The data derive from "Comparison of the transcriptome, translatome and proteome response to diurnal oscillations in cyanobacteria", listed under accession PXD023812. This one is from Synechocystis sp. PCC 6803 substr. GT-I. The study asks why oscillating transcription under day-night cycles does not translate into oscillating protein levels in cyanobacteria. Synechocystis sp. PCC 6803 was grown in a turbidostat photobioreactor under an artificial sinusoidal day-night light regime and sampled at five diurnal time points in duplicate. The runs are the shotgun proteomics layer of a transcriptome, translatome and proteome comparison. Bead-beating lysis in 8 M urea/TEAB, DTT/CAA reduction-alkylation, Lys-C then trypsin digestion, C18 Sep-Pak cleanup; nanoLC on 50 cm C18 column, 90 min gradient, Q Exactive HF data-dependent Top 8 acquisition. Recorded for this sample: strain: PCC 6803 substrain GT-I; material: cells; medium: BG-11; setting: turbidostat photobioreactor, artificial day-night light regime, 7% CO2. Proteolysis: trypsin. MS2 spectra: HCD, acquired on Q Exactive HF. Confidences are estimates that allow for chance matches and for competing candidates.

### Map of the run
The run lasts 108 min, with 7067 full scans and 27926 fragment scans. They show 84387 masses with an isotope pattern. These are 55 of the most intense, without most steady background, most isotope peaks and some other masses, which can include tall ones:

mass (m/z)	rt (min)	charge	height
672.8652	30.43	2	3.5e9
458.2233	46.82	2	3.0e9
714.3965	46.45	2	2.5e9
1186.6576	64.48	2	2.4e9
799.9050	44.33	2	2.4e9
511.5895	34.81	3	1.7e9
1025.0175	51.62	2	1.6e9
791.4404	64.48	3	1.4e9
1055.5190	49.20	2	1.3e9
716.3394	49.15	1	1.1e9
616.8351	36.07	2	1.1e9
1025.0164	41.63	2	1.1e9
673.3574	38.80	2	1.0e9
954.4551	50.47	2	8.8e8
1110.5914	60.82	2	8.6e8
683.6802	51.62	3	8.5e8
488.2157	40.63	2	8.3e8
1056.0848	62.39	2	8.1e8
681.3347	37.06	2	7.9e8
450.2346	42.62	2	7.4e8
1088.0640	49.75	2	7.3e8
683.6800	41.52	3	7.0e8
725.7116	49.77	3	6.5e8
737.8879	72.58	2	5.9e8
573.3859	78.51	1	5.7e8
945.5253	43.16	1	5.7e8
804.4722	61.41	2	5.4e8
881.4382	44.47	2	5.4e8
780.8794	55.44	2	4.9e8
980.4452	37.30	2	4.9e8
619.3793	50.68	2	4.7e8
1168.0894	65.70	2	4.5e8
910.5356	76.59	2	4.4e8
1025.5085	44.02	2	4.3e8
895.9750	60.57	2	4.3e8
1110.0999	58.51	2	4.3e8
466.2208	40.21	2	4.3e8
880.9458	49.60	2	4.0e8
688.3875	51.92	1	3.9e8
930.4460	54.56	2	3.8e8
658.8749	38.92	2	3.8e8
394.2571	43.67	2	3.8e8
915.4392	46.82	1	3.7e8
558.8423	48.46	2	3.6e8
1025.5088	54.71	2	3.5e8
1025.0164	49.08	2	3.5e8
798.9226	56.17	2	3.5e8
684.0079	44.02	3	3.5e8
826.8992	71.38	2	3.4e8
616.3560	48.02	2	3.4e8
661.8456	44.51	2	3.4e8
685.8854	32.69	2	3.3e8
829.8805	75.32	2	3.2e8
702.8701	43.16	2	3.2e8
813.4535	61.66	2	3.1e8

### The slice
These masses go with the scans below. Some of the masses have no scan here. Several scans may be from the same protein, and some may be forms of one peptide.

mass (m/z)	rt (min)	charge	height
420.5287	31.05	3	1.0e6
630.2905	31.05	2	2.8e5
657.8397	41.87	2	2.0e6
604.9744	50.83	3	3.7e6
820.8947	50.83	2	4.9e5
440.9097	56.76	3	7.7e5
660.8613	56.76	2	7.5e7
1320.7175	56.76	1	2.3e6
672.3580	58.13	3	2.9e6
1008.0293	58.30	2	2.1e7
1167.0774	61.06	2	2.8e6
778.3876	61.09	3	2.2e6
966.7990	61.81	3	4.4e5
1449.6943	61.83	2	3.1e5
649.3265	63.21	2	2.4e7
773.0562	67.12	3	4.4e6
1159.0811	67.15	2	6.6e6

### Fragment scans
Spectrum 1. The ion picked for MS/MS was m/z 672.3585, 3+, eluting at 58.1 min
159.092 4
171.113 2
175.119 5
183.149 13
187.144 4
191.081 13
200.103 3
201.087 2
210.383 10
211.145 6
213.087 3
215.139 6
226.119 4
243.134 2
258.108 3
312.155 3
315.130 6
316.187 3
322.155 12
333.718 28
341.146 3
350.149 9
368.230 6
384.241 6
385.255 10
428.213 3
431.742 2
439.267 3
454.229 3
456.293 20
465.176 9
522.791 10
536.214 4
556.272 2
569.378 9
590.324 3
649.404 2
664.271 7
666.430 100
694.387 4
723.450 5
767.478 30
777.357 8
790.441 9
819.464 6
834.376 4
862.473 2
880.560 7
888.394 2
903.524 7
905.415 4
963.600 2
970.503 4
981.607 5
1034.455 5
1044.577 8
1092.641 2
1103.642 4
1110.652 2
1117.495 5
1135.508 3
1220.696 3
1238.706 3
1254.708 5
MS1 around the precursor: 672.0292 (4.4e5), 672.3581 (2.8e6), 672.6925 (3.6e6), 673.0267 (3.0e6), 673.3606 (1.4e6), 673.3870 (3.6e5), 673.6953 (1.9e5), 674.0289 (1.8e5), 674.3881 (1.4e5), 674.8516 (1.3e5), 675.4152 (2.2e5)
Candidate: YWDAQLGAETLTPIAPIR (confident, 99%)
Labelled peaks: 159.092 is W immonium, 171.113 is internal LG, 175.119 is y1, 183.149 is internal PI-CO, 187.144 is internal TL-CO, 200.103 is internal AQ, 201.087 is internal AE, 211.145 is internal PI, 215.139 is internal TL, 258.108 is internal GAE, 315.130 is internal DAQ, 316.187 is internal TLT, 322.155 is a2, 333.718 is y6++, 350.149 is b2, 368.230 is y3-NH3, 384.241 is y7++, 385.255 is y3, 428.213 is internal DAQL, 439.267 is y4-NH3, 456.293 is y4, 465.176 is b3, 536.214 is b4, 569.378 is y5, 649.404 is y6-NH3, 664.271 is b5, 666.430 is y6, 767.478 is y7, 777.357 is b6, 834.376 is b7, 880.560 is y8, 888.394 is b8-NH3, 905.415 is b8, 963.600 is y9-H2O, 981.607 is y9, 1034.455 is b9, 1092.641 is y10-H2O, 1110.652 is y10, 1117.495 is b10-H2O, 1135.508 is b10, 1220.696 is y12-H2O, 1238.706 is y12

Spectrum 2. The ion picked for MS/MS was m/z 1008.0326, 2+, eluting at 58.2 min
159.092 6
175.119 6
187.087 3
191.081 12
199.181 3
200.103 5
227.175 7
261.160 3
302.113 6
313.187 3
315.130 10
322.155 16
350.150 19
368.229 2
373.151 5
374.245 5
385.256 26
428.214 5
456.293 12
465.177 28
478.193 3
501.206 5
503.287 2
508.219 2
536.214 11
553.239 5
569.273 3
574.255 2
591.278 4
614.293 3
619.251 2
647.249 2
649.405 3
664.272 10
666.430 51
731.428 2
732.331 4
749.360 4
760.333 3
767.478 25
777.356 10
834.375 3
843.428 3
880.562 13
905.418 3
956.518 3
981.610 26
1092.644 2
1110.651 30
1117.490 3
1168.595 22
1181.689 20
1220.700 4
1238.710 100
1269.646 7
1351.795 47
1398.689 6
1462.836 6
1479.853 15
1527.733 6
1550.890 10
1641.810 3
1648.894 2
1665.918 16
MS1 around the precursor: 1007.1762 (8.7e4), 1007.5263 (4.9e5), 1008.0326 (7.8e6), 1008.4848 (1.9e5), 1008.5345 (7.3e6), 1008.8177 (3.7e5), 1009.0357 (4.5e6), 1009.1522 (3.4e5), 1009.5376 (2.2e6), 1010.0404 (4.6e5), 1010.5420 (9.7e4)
Same neutral mass as scan 1, at another charge and at about the same time. Recurring here: scan 1's y3, y4, y6, y7, y8, y9, y10 and y12.
Candidate: YWDAQLGAETLTPIAPIR (confident, 99%)
Labelled peaks: 159.092 is W immonium, 175.119 is y1, 200.103 is internal AQ, 302.113 is internal WD, 313.187 is internal AQL, 315.130 is internal DAQ, 322.155 is a2, 350.150 is b2, 368.229 is y3-NH3, 373.151 is internal WDA, 385.256 is y3, 428.214 is internal DAQL, 456.293 is y4, 465.177 is b3, 501.206 is internal WDAQ, 508.219 is a4, 536.214 is b4, 647.249 is b5-NH3, 649.405 is y6-NH3, 664.272 is b5, 666.430 is y6, 731.428 is y14-H2O++, 749.360 is a6, 760.333 is b6-NH3, 767.478 is y7, 777.356 is b6, 834.375 is b7, 880.562 is y8, 905.418 is b8, 981.610 is y9, 1092.644 is y10-H2O, 1110.651 is y10, 1117.490 is b10-H2O, 1181.689 is y11, 1220.700 is y12-H2O, 1238.710 is y12, 1351.795 is y13, 1462.836 is y14-NH3, 1479.853 is y14, 1550.890 is y15, 1648.894 is y16-NH3, 1665.918 is y16
Further peaks fit a co-eluting peptide: ILFLEETPDLSQQDPIR/2 at m/z 1007.53, with 227.175 is b2, 374.245 is b3, 843.428 is y7, 956.518 is y8, 1168.595 is y10, 1269.646 is y11, 1398.689 is y12, 1527.733 is y13

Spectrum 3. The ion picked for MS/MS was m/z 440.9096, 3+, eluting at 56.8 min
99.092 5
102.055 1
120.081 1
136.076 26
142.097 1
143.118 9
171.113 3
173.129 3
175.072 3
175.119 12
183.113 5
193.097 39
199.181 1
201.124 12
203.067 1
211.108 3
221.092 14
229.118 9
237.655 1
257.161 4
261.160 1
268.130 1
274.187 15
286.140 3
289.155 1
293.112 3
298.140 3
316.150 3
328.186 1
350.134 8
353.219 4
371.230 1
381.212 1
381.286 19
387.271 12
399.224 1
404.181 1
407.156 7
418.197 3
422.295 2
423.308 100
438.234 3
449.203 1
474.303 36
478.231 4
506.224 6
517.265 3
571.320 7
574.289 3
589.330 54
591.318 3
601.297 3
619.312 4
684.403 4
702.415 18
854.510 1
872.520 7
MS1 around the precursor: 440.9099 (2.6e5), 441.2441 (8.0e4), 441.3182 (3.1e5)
Candidate: GYEVGILDSLVR (confident, 99%)
Labelled peaks: 102.055 is E immonium, 136.076 is Y immonium, 143.118 is internal GI-CO, 171.113 is internal GI, 173.129 is internal SL-CO, 175.072 is internal DS-CO, 175.119 is y1, 183.113 is internal SL-H2O, 193.097 is a2, 201.124 is internal SL, 203.067 is internal DS, 211.108 is internal EV-H2O, 221.092 is b2, 229.118 is internal EV, 237.655 is y4++, 257.161 is y2-NH3, 268.130 is internal EVG-H2O, 274.187 is y2, 286.140 is internal EVG, 293.112 is internal YE, 298.140 is internal LDS-H2O, 316.150 is internal LDS, 350.134 is b3, 387.271 is y3, 399.224 is internal EVGI, 449.203 is b4, 474.303 is y4, 478.231 is a5, 506.224 is b5, 571.320 is y5-H2O, 589.330 is y5, 591.318 is a6, 601.297 is b6-H2O, 619.312 is b6, 684.403 is y6-H2O, 702.415 is y6, 854.510 is y8-H2O, 872.520 is y8

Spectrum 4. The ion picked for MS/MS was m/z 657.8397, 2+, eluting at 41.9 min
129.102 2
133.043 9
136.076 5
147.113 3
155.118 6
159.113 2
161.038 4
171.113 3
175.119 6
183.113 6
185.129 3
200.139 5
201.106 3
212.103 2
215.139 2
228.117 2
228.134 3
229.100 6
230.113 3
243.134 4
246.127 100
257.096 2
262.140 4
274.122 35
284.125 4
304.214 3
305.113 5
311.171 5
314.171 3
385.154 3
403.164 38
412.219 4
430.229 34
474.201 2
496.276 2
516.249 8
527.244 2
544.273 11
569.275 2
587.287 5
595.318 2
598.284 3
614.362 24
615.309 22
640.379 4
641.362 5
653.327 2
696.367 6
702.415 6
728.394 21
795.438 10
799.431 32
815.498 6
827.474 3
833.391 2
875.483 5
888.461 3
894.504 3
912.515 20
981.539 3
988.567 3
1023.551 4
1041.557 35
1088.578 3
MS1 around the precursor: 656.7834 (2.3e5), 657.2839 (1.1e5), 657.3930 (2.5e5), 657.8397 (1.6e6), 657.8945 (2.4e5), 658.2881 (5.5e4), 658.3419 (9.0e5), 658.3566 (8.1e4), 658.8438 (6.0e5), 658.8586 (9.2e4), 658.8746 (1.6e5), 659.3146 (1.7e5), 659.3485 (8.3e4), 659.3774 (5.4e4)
Candidate: C[+57.0215]IELAIANPADK (confident, 99%)
Labelled peaks: 129.102 is y1-H2O, 133.043 is a1, 147.113 is y1, 185.129 is internal LA, 212.103 is internal NP, 215.139 is internal IE-CO, 243.134 is internal IE, 246.127 is a2, 262.140 is y2, 274.122 is b2, 284.125 is internal PAD, 314.171 is internal ELA, 385.154 is b3-H2O, 403.164 is b3, 412.219 is y4-H2O, 430.229 is y4, 516.249 is b4, 527.244 is y5-NH3, 544.273 is y5, 569.275 is b5-H2O, 587.287 is b5, 598.284 is y6-NH3, 615.309 is y6, 728.394 is y7, 799.431 is y8, 894.504 is y9-H2O, 912.515 is y9, 1023.551 is y10-H2O, 1041.557 is y10

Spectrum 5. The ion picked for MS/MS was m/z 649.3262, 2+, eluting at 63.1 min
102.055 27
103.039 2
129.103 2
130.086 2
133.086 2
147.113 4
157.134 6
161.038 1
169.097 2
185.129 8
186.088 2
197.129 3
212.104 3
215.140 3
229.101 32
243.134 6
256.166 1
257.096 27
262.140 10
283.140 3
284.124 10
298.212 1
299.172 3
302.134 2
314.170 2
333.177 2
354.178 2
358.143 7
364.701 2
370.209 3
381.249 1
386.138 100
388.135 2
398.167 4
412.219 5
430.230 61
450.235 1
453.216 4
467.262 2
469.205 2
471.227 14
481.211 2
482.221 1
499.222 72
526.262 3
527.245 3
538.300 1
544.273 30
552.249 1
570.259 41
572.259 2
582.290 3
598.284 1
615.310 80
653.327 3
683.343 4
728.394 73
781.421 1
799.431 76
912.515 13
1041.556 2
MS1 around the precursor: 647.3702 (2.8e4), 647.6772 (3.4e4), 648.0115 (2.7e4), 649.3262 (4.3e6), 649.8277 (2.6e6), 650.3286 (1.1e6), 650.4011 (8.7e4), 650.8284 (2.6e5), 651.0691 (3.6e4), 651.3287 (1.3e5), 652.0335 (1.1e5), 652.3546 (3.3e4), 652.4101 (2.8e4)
Relative to scan 4, this peptide measures about 17.03 Da lighter. Shared peaks include that scan's y2, y4, y5, y6, y7, y8, y9 and y10. Shifted by that mass: scan 4's b2 to 257.096, b3 to 386.138, b4 to 499.222, b5 to 570.259.
Candidate: C[+39.9949]IELAIANPADK (likely, 75%) or none of these (unlikely, 25%)
Labelled peaks: 102.055 is E immonium, 129.103 is y1-H2O, 130.086 is y1-NH3, 147.113 is y1, 157.134 is internal LA-CO, 169.097 is internal PA, 185.129 is internal LA, 186.088 is internal AN, 212.104 is internal NP, 215.140 is internal IE-CO, 229.101 is a2, 243.134 is internal IE, 256.166 is internal AIA, 257.096 is b2, 262.140 is y2, 283.140 is internal ANP, 284.124 is internal PAD, 298.212 is internal LAI, 299.172 is internal IAN, 314.170 is internal ELA, 333.177 is y3, 354.178 is internal ANPA, 358.143 is a3, 364.701 is y7++, 370.209 is internal AIAN, 386.138 is b3, 398.167 is internal NPAD, 412.219 is y4-H2O, 430.230 is y4, 471.227 is a4, 481.211 is b4-H2O, 499.222 is b4, 526.262 is y5-H2O, 527.245 is y5-NH3, 544.273 is y5, 552.249 is b5-H2O, 570.259 is b5, 598.284 is y6-NH3, 615.310 is y6, 683.343 is b6, 728.394 is y7, 781.421 is y8-H2O, 799.431 is y8, 912.515 is y9, 1041.556 is y10

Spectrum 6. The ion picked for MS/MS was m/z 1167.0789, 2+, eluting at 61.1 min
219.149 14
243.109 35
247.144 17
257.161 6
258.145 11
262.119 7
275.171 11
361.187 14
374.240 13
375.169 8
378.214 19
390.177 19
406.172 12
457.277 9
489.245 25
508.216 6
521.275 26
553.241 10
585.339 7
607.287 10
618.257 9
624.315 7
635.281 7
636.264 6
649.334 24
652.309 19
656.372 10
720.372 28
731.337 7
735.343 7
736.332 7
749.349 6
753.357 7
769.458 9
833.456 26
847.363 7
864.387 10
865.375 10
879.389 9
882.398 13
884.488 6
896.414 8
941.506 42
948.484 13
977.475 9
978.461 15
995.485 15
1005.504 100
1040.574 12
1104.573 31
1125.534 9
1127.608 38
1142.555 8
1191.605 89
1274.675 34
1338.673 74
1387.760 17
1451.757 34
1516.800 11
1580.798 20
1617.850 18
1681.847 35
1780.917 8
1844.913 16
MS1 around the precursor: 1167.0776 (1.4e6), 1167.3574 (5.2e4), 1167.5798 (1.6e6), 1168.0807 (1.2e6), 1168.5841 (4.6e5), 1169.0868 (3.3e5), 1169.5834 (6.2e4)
Candidate: VFNQYTELFSVGDLAQM[+15.9949]VQK (confident, 99%)
Labelled peaks: 219.149 is a2, 243.109 is internal NQ, 247.144 is b2, 257.161 is y2-H2O, 258.145 is y2-NH3, 262.119 is internal FN, 275.171 is y2, 361.187 is b3, 374.240 is y3, 375.169 is internal QM[+15.9949]V, 390.177 is internal FNQ, 406.172 is internal NQY, 457.277 is y4-CH4SO, 489.245 is b4, 521.275 is y4, 553.241 is internal FNQY, 585.339 is y5-CH4SO, 624.315 is a5, 635.281 is b5-NH3, 649.334 is y5, 652.309 is b5, 656.372 is y6-CH4SO, 720.372 is y6, 735.343 is b6-H2O, 736.332 is b6-NH3, 753.357 is b6, 769.458 is y7-CH4SO, 833.456 is y7, 864.387 is b7-H2O, 865.375 is b7-NH3, 882.398 is b7, 884.488 is y8-CH4SO, 941.506 is y9-CH4SO, 948.484 is y8, 977.475 is b8-H2O, 978.461 is b8-NH3, 995.485 is b8, 1005.504 is y9, 1040.574 is y10-CH4SO, 1104.573 is y10, 1125.534 is b9-NH3, 1127.608 is y11-CH4SO, 1142.555 is b9, 1191.605 is y11, 1274.675 is y12-CH4SO, 1338.673 is y12, 1387.760 is y13-CH4SO, 1451.757 is y13, 1516.800 is y14-CH4SO, 1580.798 is y14, 1617.850 is y15-CH4SO, 1681.847 is y15, 1780.917 is y16-CH4SO, 1844.913 is y16

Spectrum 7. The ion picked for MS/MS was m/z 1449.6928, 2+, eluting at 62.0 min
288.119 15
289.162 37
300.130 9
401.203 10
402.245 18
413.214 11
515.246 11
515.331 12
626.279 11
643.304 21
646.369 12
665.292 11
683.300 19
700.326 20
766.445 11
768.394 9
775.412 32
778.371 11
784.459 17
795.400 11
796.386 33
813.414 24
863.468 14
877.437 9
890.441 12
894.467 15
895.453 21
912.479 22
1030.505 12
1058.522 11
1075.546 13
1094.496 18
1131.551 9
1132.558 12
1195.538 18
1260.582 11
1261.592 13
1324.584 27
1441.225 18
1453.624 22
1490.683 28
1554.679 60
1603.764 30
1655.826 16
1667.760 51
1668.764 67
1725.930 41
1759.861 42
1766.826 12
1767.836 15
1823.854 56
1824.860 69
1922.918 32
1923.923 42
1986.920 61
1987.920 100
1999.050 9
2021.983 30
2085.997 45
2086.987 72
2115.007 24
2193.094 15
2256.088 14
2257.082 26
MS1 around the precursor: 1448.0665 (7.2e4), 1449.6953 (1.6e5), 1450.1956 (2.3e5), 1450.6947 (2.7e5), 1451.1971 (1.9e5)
Candidate: ATDLNQGIVYGVLTEETGM[+15.9949]DEMLINR (confident, 99%)
Labelled peaks: 288.119 is b3, 289.162 is y2, 300.130 is internal NQG, 401.203 is b4, 402.245 is y3, 413.214 is internal LNQG, 515.246 is b5, 515.331 is y4, 626.279 is b6-NH3, 643.304 is b6, 646.369 is y5, 683.300 is b7-NH3, 700.326 is b7, 775.412 is y6, 795.400 is b8-H2O, 796.386 is b8-NH3, 813.414 is b8, 890.441 is y7, 894.467 is b9-H2O, 895.453 is b9-NH3, 912.479 is b9, 1030.505 is y9-CH4SO, 1058.522 is b10-NH3, 1075.546 is b10, 1094.496 is y9, 1131.551 is y10-CH4SO, 1132.558 is b11, 1195.538 is y10, 1260.582 is y11-CH4SO, 1261.592 is y11-CH4SO M+1, 1324.584 is y11, 1453.624 is y12, 1490.683 is y13-CH4SO, 1554.679 is y13, 1603.764 is y14-CH4SO, 1667.760 is y14, 1668.764 is y14 M+1, 1759.861 is y16-CH4SO, 1766.826 is y15, 1767.836 is y15 M+1, 1823.854 is y16, 1824.860 is y16 M+1, 1922.918 is y17-CH4SO, 1923.923 is y17-CH4SO M+1, 1986.920 is y17, 1987.920 is y17 M+1, 2021.983 is y18-CH4SO, 2085.997 is y18, 2086.987 is y18 M+1, 2256.088 is y20, 2257.082 is y20 M+1

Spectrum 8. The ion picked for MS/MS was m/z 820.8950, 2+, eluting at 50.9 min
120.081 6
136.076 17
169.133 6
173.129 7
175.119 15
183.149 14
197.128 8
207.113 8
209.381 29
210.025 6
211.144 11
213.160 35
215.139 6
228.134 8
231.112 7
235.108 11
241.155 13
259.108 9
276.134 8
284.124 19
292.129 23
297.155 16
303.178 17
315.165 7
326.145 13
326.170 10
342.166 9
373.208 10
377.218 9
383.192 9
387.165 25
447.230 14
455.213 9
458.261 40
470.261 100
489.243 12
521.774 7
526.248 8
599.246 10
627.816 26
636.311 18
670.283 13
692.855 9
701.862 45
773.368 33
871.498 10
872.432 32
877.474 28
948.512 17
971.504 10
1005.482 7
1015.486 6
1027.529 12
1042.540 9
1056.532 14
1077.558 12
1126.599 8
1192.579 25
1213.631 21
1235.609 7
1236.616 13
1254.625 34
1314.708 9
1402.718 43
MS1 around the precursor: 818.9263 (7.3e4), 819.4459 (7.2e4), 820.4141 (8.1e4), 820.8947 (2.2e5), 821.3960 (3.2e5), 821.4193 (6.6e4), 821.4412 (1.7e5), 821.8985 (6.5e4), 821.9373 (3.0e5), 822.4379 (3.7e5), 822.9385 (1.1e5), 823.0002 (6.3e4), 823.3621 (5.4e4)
Candidate: [-17.0265]-QFQPDAVVHFGEQR (confident, 99%)
Labelled peaks: 120.081 is F immonium, 175.119 is y1, 231.112 is a2, 259.108 is b2, 284.124 is internal PDA, 303.178 is y2, 383.192 is internal PDAV, 387.165 is b3, 489.243 is y4, 521.774 is y9++, 599.246 is b5, 627.816 is y11++, 636.311 is y5, 670.283 is b6, 773.368 is y6, 872.432 is y7, 971.504 is y8, 1005.482 is b9, 1042.540 is y9, 1236.616 is y11-H2O, 1254.625 is y11
Further peaks fit a co-eluting peptide: AGVSISVDDLTIPPEK/2 at m/z 820.94, with 228.134 is b3, 315.165 is b4, 373.208 is y3, 470.261 is y4, 1027.529 is y9, 1126.599 is y10, 1213.631 is y11

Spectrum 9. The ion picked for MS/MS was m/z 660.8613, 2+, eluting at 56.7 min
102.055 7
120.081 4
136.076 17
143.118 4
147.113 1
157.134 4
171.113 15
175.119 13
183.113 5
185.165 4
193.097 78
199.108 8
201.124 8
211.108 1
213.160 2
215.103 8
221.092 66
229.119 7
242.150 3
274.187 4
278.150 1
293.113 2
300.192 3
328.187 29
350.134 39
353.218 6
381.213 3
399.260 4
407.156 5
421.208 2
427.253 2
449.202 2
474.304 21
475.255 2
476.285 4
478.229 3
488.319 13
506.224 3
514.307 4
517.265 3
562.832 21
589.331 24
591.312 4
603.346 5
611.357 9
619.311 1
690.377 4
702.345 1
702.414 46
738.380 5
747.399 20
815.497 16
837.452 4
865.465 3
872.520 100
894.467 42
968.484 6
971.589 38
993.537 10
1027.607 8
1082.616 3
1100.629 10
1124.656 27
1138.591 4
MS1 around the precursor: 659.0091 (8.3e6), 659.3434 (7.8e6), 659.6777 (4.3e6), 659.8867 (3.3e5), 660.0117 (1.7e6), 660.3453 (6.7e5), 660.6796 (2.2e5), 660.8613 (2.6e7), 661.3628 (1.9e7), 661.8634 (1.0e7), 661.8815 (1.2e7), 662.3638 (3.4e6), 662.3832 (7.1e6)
Same neutral mass as scan 3, in a different charge state and at about the same time. Recurring here: that scan's b5, b6, y1, y2, y4, y5, y6 and y8.
Candidate: GYEVGILDSLVR (confident, 99%)
Labelled peaks: 102.055 is E immonium, 136.076 is Y immonium, 143.118 is internal GI-CO, 171.113 is internal GI, 175.119 is y1, 183.113 is internal SL-H2O, 185.165 is internal LV-CO, 193.097 is a2, 201.124 is internal SL, 211.108 is internal EV-H2O, 213.160 is internal LV, 221.092 is b2, 229.119 is internal EV, 274.187 is y2, 293.113 is internal YE, 300.192 is internal SLV, 350.134 is b3, 421.208 is a4, 449.202 is b4, 474.304 is y4, 478.229 is a5, 506.224 is b5, 589.331 is y5, 591.312 is a6, 619.311 is b6, 702.414 is y6, 815.497 is y7, 872.520 is y8, 971.589 is y9, 1082.616 is y10-H2O, 1100.629 is y10

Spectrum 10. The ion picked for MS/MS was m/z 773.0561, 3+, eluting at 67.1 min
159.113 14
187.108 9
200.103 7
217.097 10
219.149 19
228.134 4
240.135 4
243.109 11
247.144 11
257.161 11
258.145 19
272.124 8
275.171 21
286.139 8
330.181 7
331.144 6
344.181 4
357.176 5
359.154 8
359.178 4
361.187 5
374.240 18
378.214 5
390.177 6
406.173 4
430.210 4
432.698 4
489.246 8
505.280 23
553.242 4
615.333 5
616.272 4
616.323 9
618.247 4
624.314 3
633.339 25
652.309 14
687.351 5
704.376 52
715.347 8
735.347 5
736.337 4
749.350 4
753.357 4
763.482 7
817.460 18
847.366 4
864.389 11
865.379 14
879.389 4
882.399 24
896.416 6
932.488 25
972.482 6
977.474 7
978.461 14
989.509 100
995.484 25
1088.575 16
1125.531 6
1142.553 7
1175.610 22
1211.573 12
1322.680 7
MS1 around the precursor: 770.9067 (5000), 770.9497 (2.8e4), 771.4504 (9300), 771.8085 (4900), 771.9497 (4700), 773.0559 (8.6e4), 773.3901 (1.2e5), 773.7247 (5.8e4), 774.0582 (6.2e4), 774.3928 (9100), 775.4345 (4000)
Relative to scan 6, this peptide measures about 16.00 Da lighter. Shared peaks include that scan's b4, b5, b6, b7, b8, b9, y2 and y3. Shifted by that mass: scan 6's y4 to 505.280, y5 to 633.339, y6 to 704.376, y7 to 817.460, y8 to 932.488.
Candidate: VFNQYTELFSVGDLAQMVQK (confident, 99%)
Labelled peaks: 159.113 is internal SV-CO, 187.108 is internal SV, 200.103 is internal AQ, 219.149 is a2, 228.134 is internal VQ, 243.109 is internal NQ, 247.144 is b2, 257.161 is y2-H2O, 258.145 is y2-NH3, 272.124 is internal VGD, 275.171 is y2, 286.139 is internal GDL, 331.144 is internal AQM, 344.181 is y6-NH3++, 357.176 is internal GDLA, 359.154 is internal SVGD, 361.187 is b3, 374.240 is y3, 390.177 is internal FNQ, 406.173 is internal NQY, 430.210 is internal AQMV, 489.246 is b4, 505.280 is y4, 553.242 is internal FNQY, 624.314 is a5, 633.339 is y5, 652.309 is b5, 687.351 is y6-NH3, 704.376 is y6, 735.347 is b6-H2O, 736.337 is b6-NH3, 753.357 is b6, 817.460 is y7, 864.389 is b7-H2O, 865.379 is b7-NH3, 882.399 is b7, 932.488 is y8, 972.482 is y9-NH3, 977.474 is b8-H2O, 978.461 is b8-NH3, 989.509 is y9, 995.484 is b8, 1088.575 is y10, 1125.531 is b9-NH3, 1142.553 is b9, 1175.610 is y11, 1211.573 is b10-H2O, 1322.680 is y12

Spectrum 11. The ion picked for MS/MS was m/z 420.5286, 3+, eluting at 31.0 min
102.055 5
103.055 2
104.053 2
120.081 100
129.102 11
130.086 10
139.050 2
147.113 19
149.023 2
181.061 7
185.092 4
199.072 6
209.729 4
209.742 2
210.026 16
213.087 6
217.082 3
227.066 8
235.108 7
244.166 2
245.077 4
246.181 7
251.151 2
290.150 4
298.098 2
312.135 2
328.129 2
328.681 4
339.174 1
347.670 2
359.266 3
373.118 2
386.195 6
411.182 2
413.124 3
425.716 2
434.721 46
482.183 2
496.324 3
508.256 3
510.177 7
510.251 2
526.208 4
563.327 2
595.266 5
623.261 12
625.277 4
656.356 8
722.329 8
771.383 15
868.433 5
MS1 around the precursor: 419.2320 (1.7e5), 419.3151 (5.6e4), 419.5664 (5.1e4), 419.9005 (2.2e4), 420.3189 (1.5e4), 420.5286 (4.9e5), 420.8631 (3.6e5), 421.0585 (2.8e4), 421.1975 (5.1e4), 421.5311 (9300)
Candidate: EDFPDC[+57.0215]HLVK (confident, 99%)
Labelled peaks: 102.055 is a1, 120.081 is F immonium, 129.102 is y1-H2O, 130.086 is y1-NH3, 147.113 is y1, 185.092 is internal PD-CO, 213.087 is internal PD, 217.082 is a2, 227.066 is b2-H2O, 245.077 is b2, 246.181 is y2, 251.151 is internal HL, 290.150 is y7+++, 298.098 is internal C[+57.0215]H, 328.681 is y5++, 339.174 is y8+++, 359.266 is y3, 373.118 is internal PDC[+57.0215], 386.195 is y6++, 411.182 is internal C[+57.0215]HL, 413.124 is internal DC[+57.0215]H, 425.716 is y7-H2O++, 434.721 is y7++, 496.324 is y4, 508.256 is y8++, 510.177 is internal PDC[+57.0215]H, 510.251 is internal C[+57.0215]HLV, 526.208 is internal DC[+57.0215]HL, 623.261 is internal PDC[+57.0215]HL, 656.356 is y5, 722.329 is internal PDC[+57.0215]HLV, 771.383 is y6, 868.433 is y7

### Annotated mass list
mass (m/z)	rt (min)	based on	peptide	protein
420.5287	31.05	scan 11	EDFPDC[+57.0215]HLVK	sqdB
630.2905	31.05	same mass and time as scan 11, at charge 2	EDFPDC[+57.0215]HLVK	sqdB
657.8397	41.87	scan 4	C[+57.0215]IELAIANPADK	sqdB
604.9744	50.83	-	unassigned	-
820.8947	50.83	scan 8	[-17.0265]-QFQPDAVVHFGEQR	sqdB
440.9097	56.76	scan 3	GYEVGILDSLVR	sqdB
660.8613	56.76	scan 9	GYEVGILDSLVR	sqdB
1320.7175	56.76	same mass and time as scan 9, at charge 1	GYEVGILDSLVR	sqdB
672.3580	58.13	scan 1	YWDAQLGAETLTPIAPIR	sqdB
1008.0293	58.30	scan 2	YWDAQLGAETLTPIAPIR	sqdB
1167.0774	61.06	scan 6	VFNQYTELFSVGDLAQM[+15.9949]VQK	sqdB
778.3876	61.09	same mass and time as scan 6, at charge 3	VFNQYTELFSVGDLAQM[+15.9949]VQK	sqdB
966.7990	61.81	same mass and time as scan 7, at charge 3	ATDLNQGIVYGVLTEETGM[+15.9949]DEMLINR	sqdB
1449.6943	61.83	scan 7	ATDLNQGIVYGVLTEETGM[+15.9949]DEMLINR	sqdB
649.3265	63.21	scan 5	C[+39.9949]IELAIANPADK (uncertain)	sqdB, if the peptide is right
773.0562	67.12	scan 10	VFNQYTELFSVGDLAQMVQK	sqdB
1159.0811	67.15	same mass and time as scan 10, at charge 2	VFNQYTELFSVGDLAQMVQK	sqdB

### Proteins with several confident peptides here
- Scans 1, 2, 3, 4, 6, 7, 8, 9, 10 and 11: 7 peptides of Sulfolipid biosynthesis protein SqdB (sqdB, P73128). These scans cover residues 24-35, 37-54, 87-100, 132-141, 203-228, 273-284 and 289-308 of its 383 residues. Scan 5 may belong here too.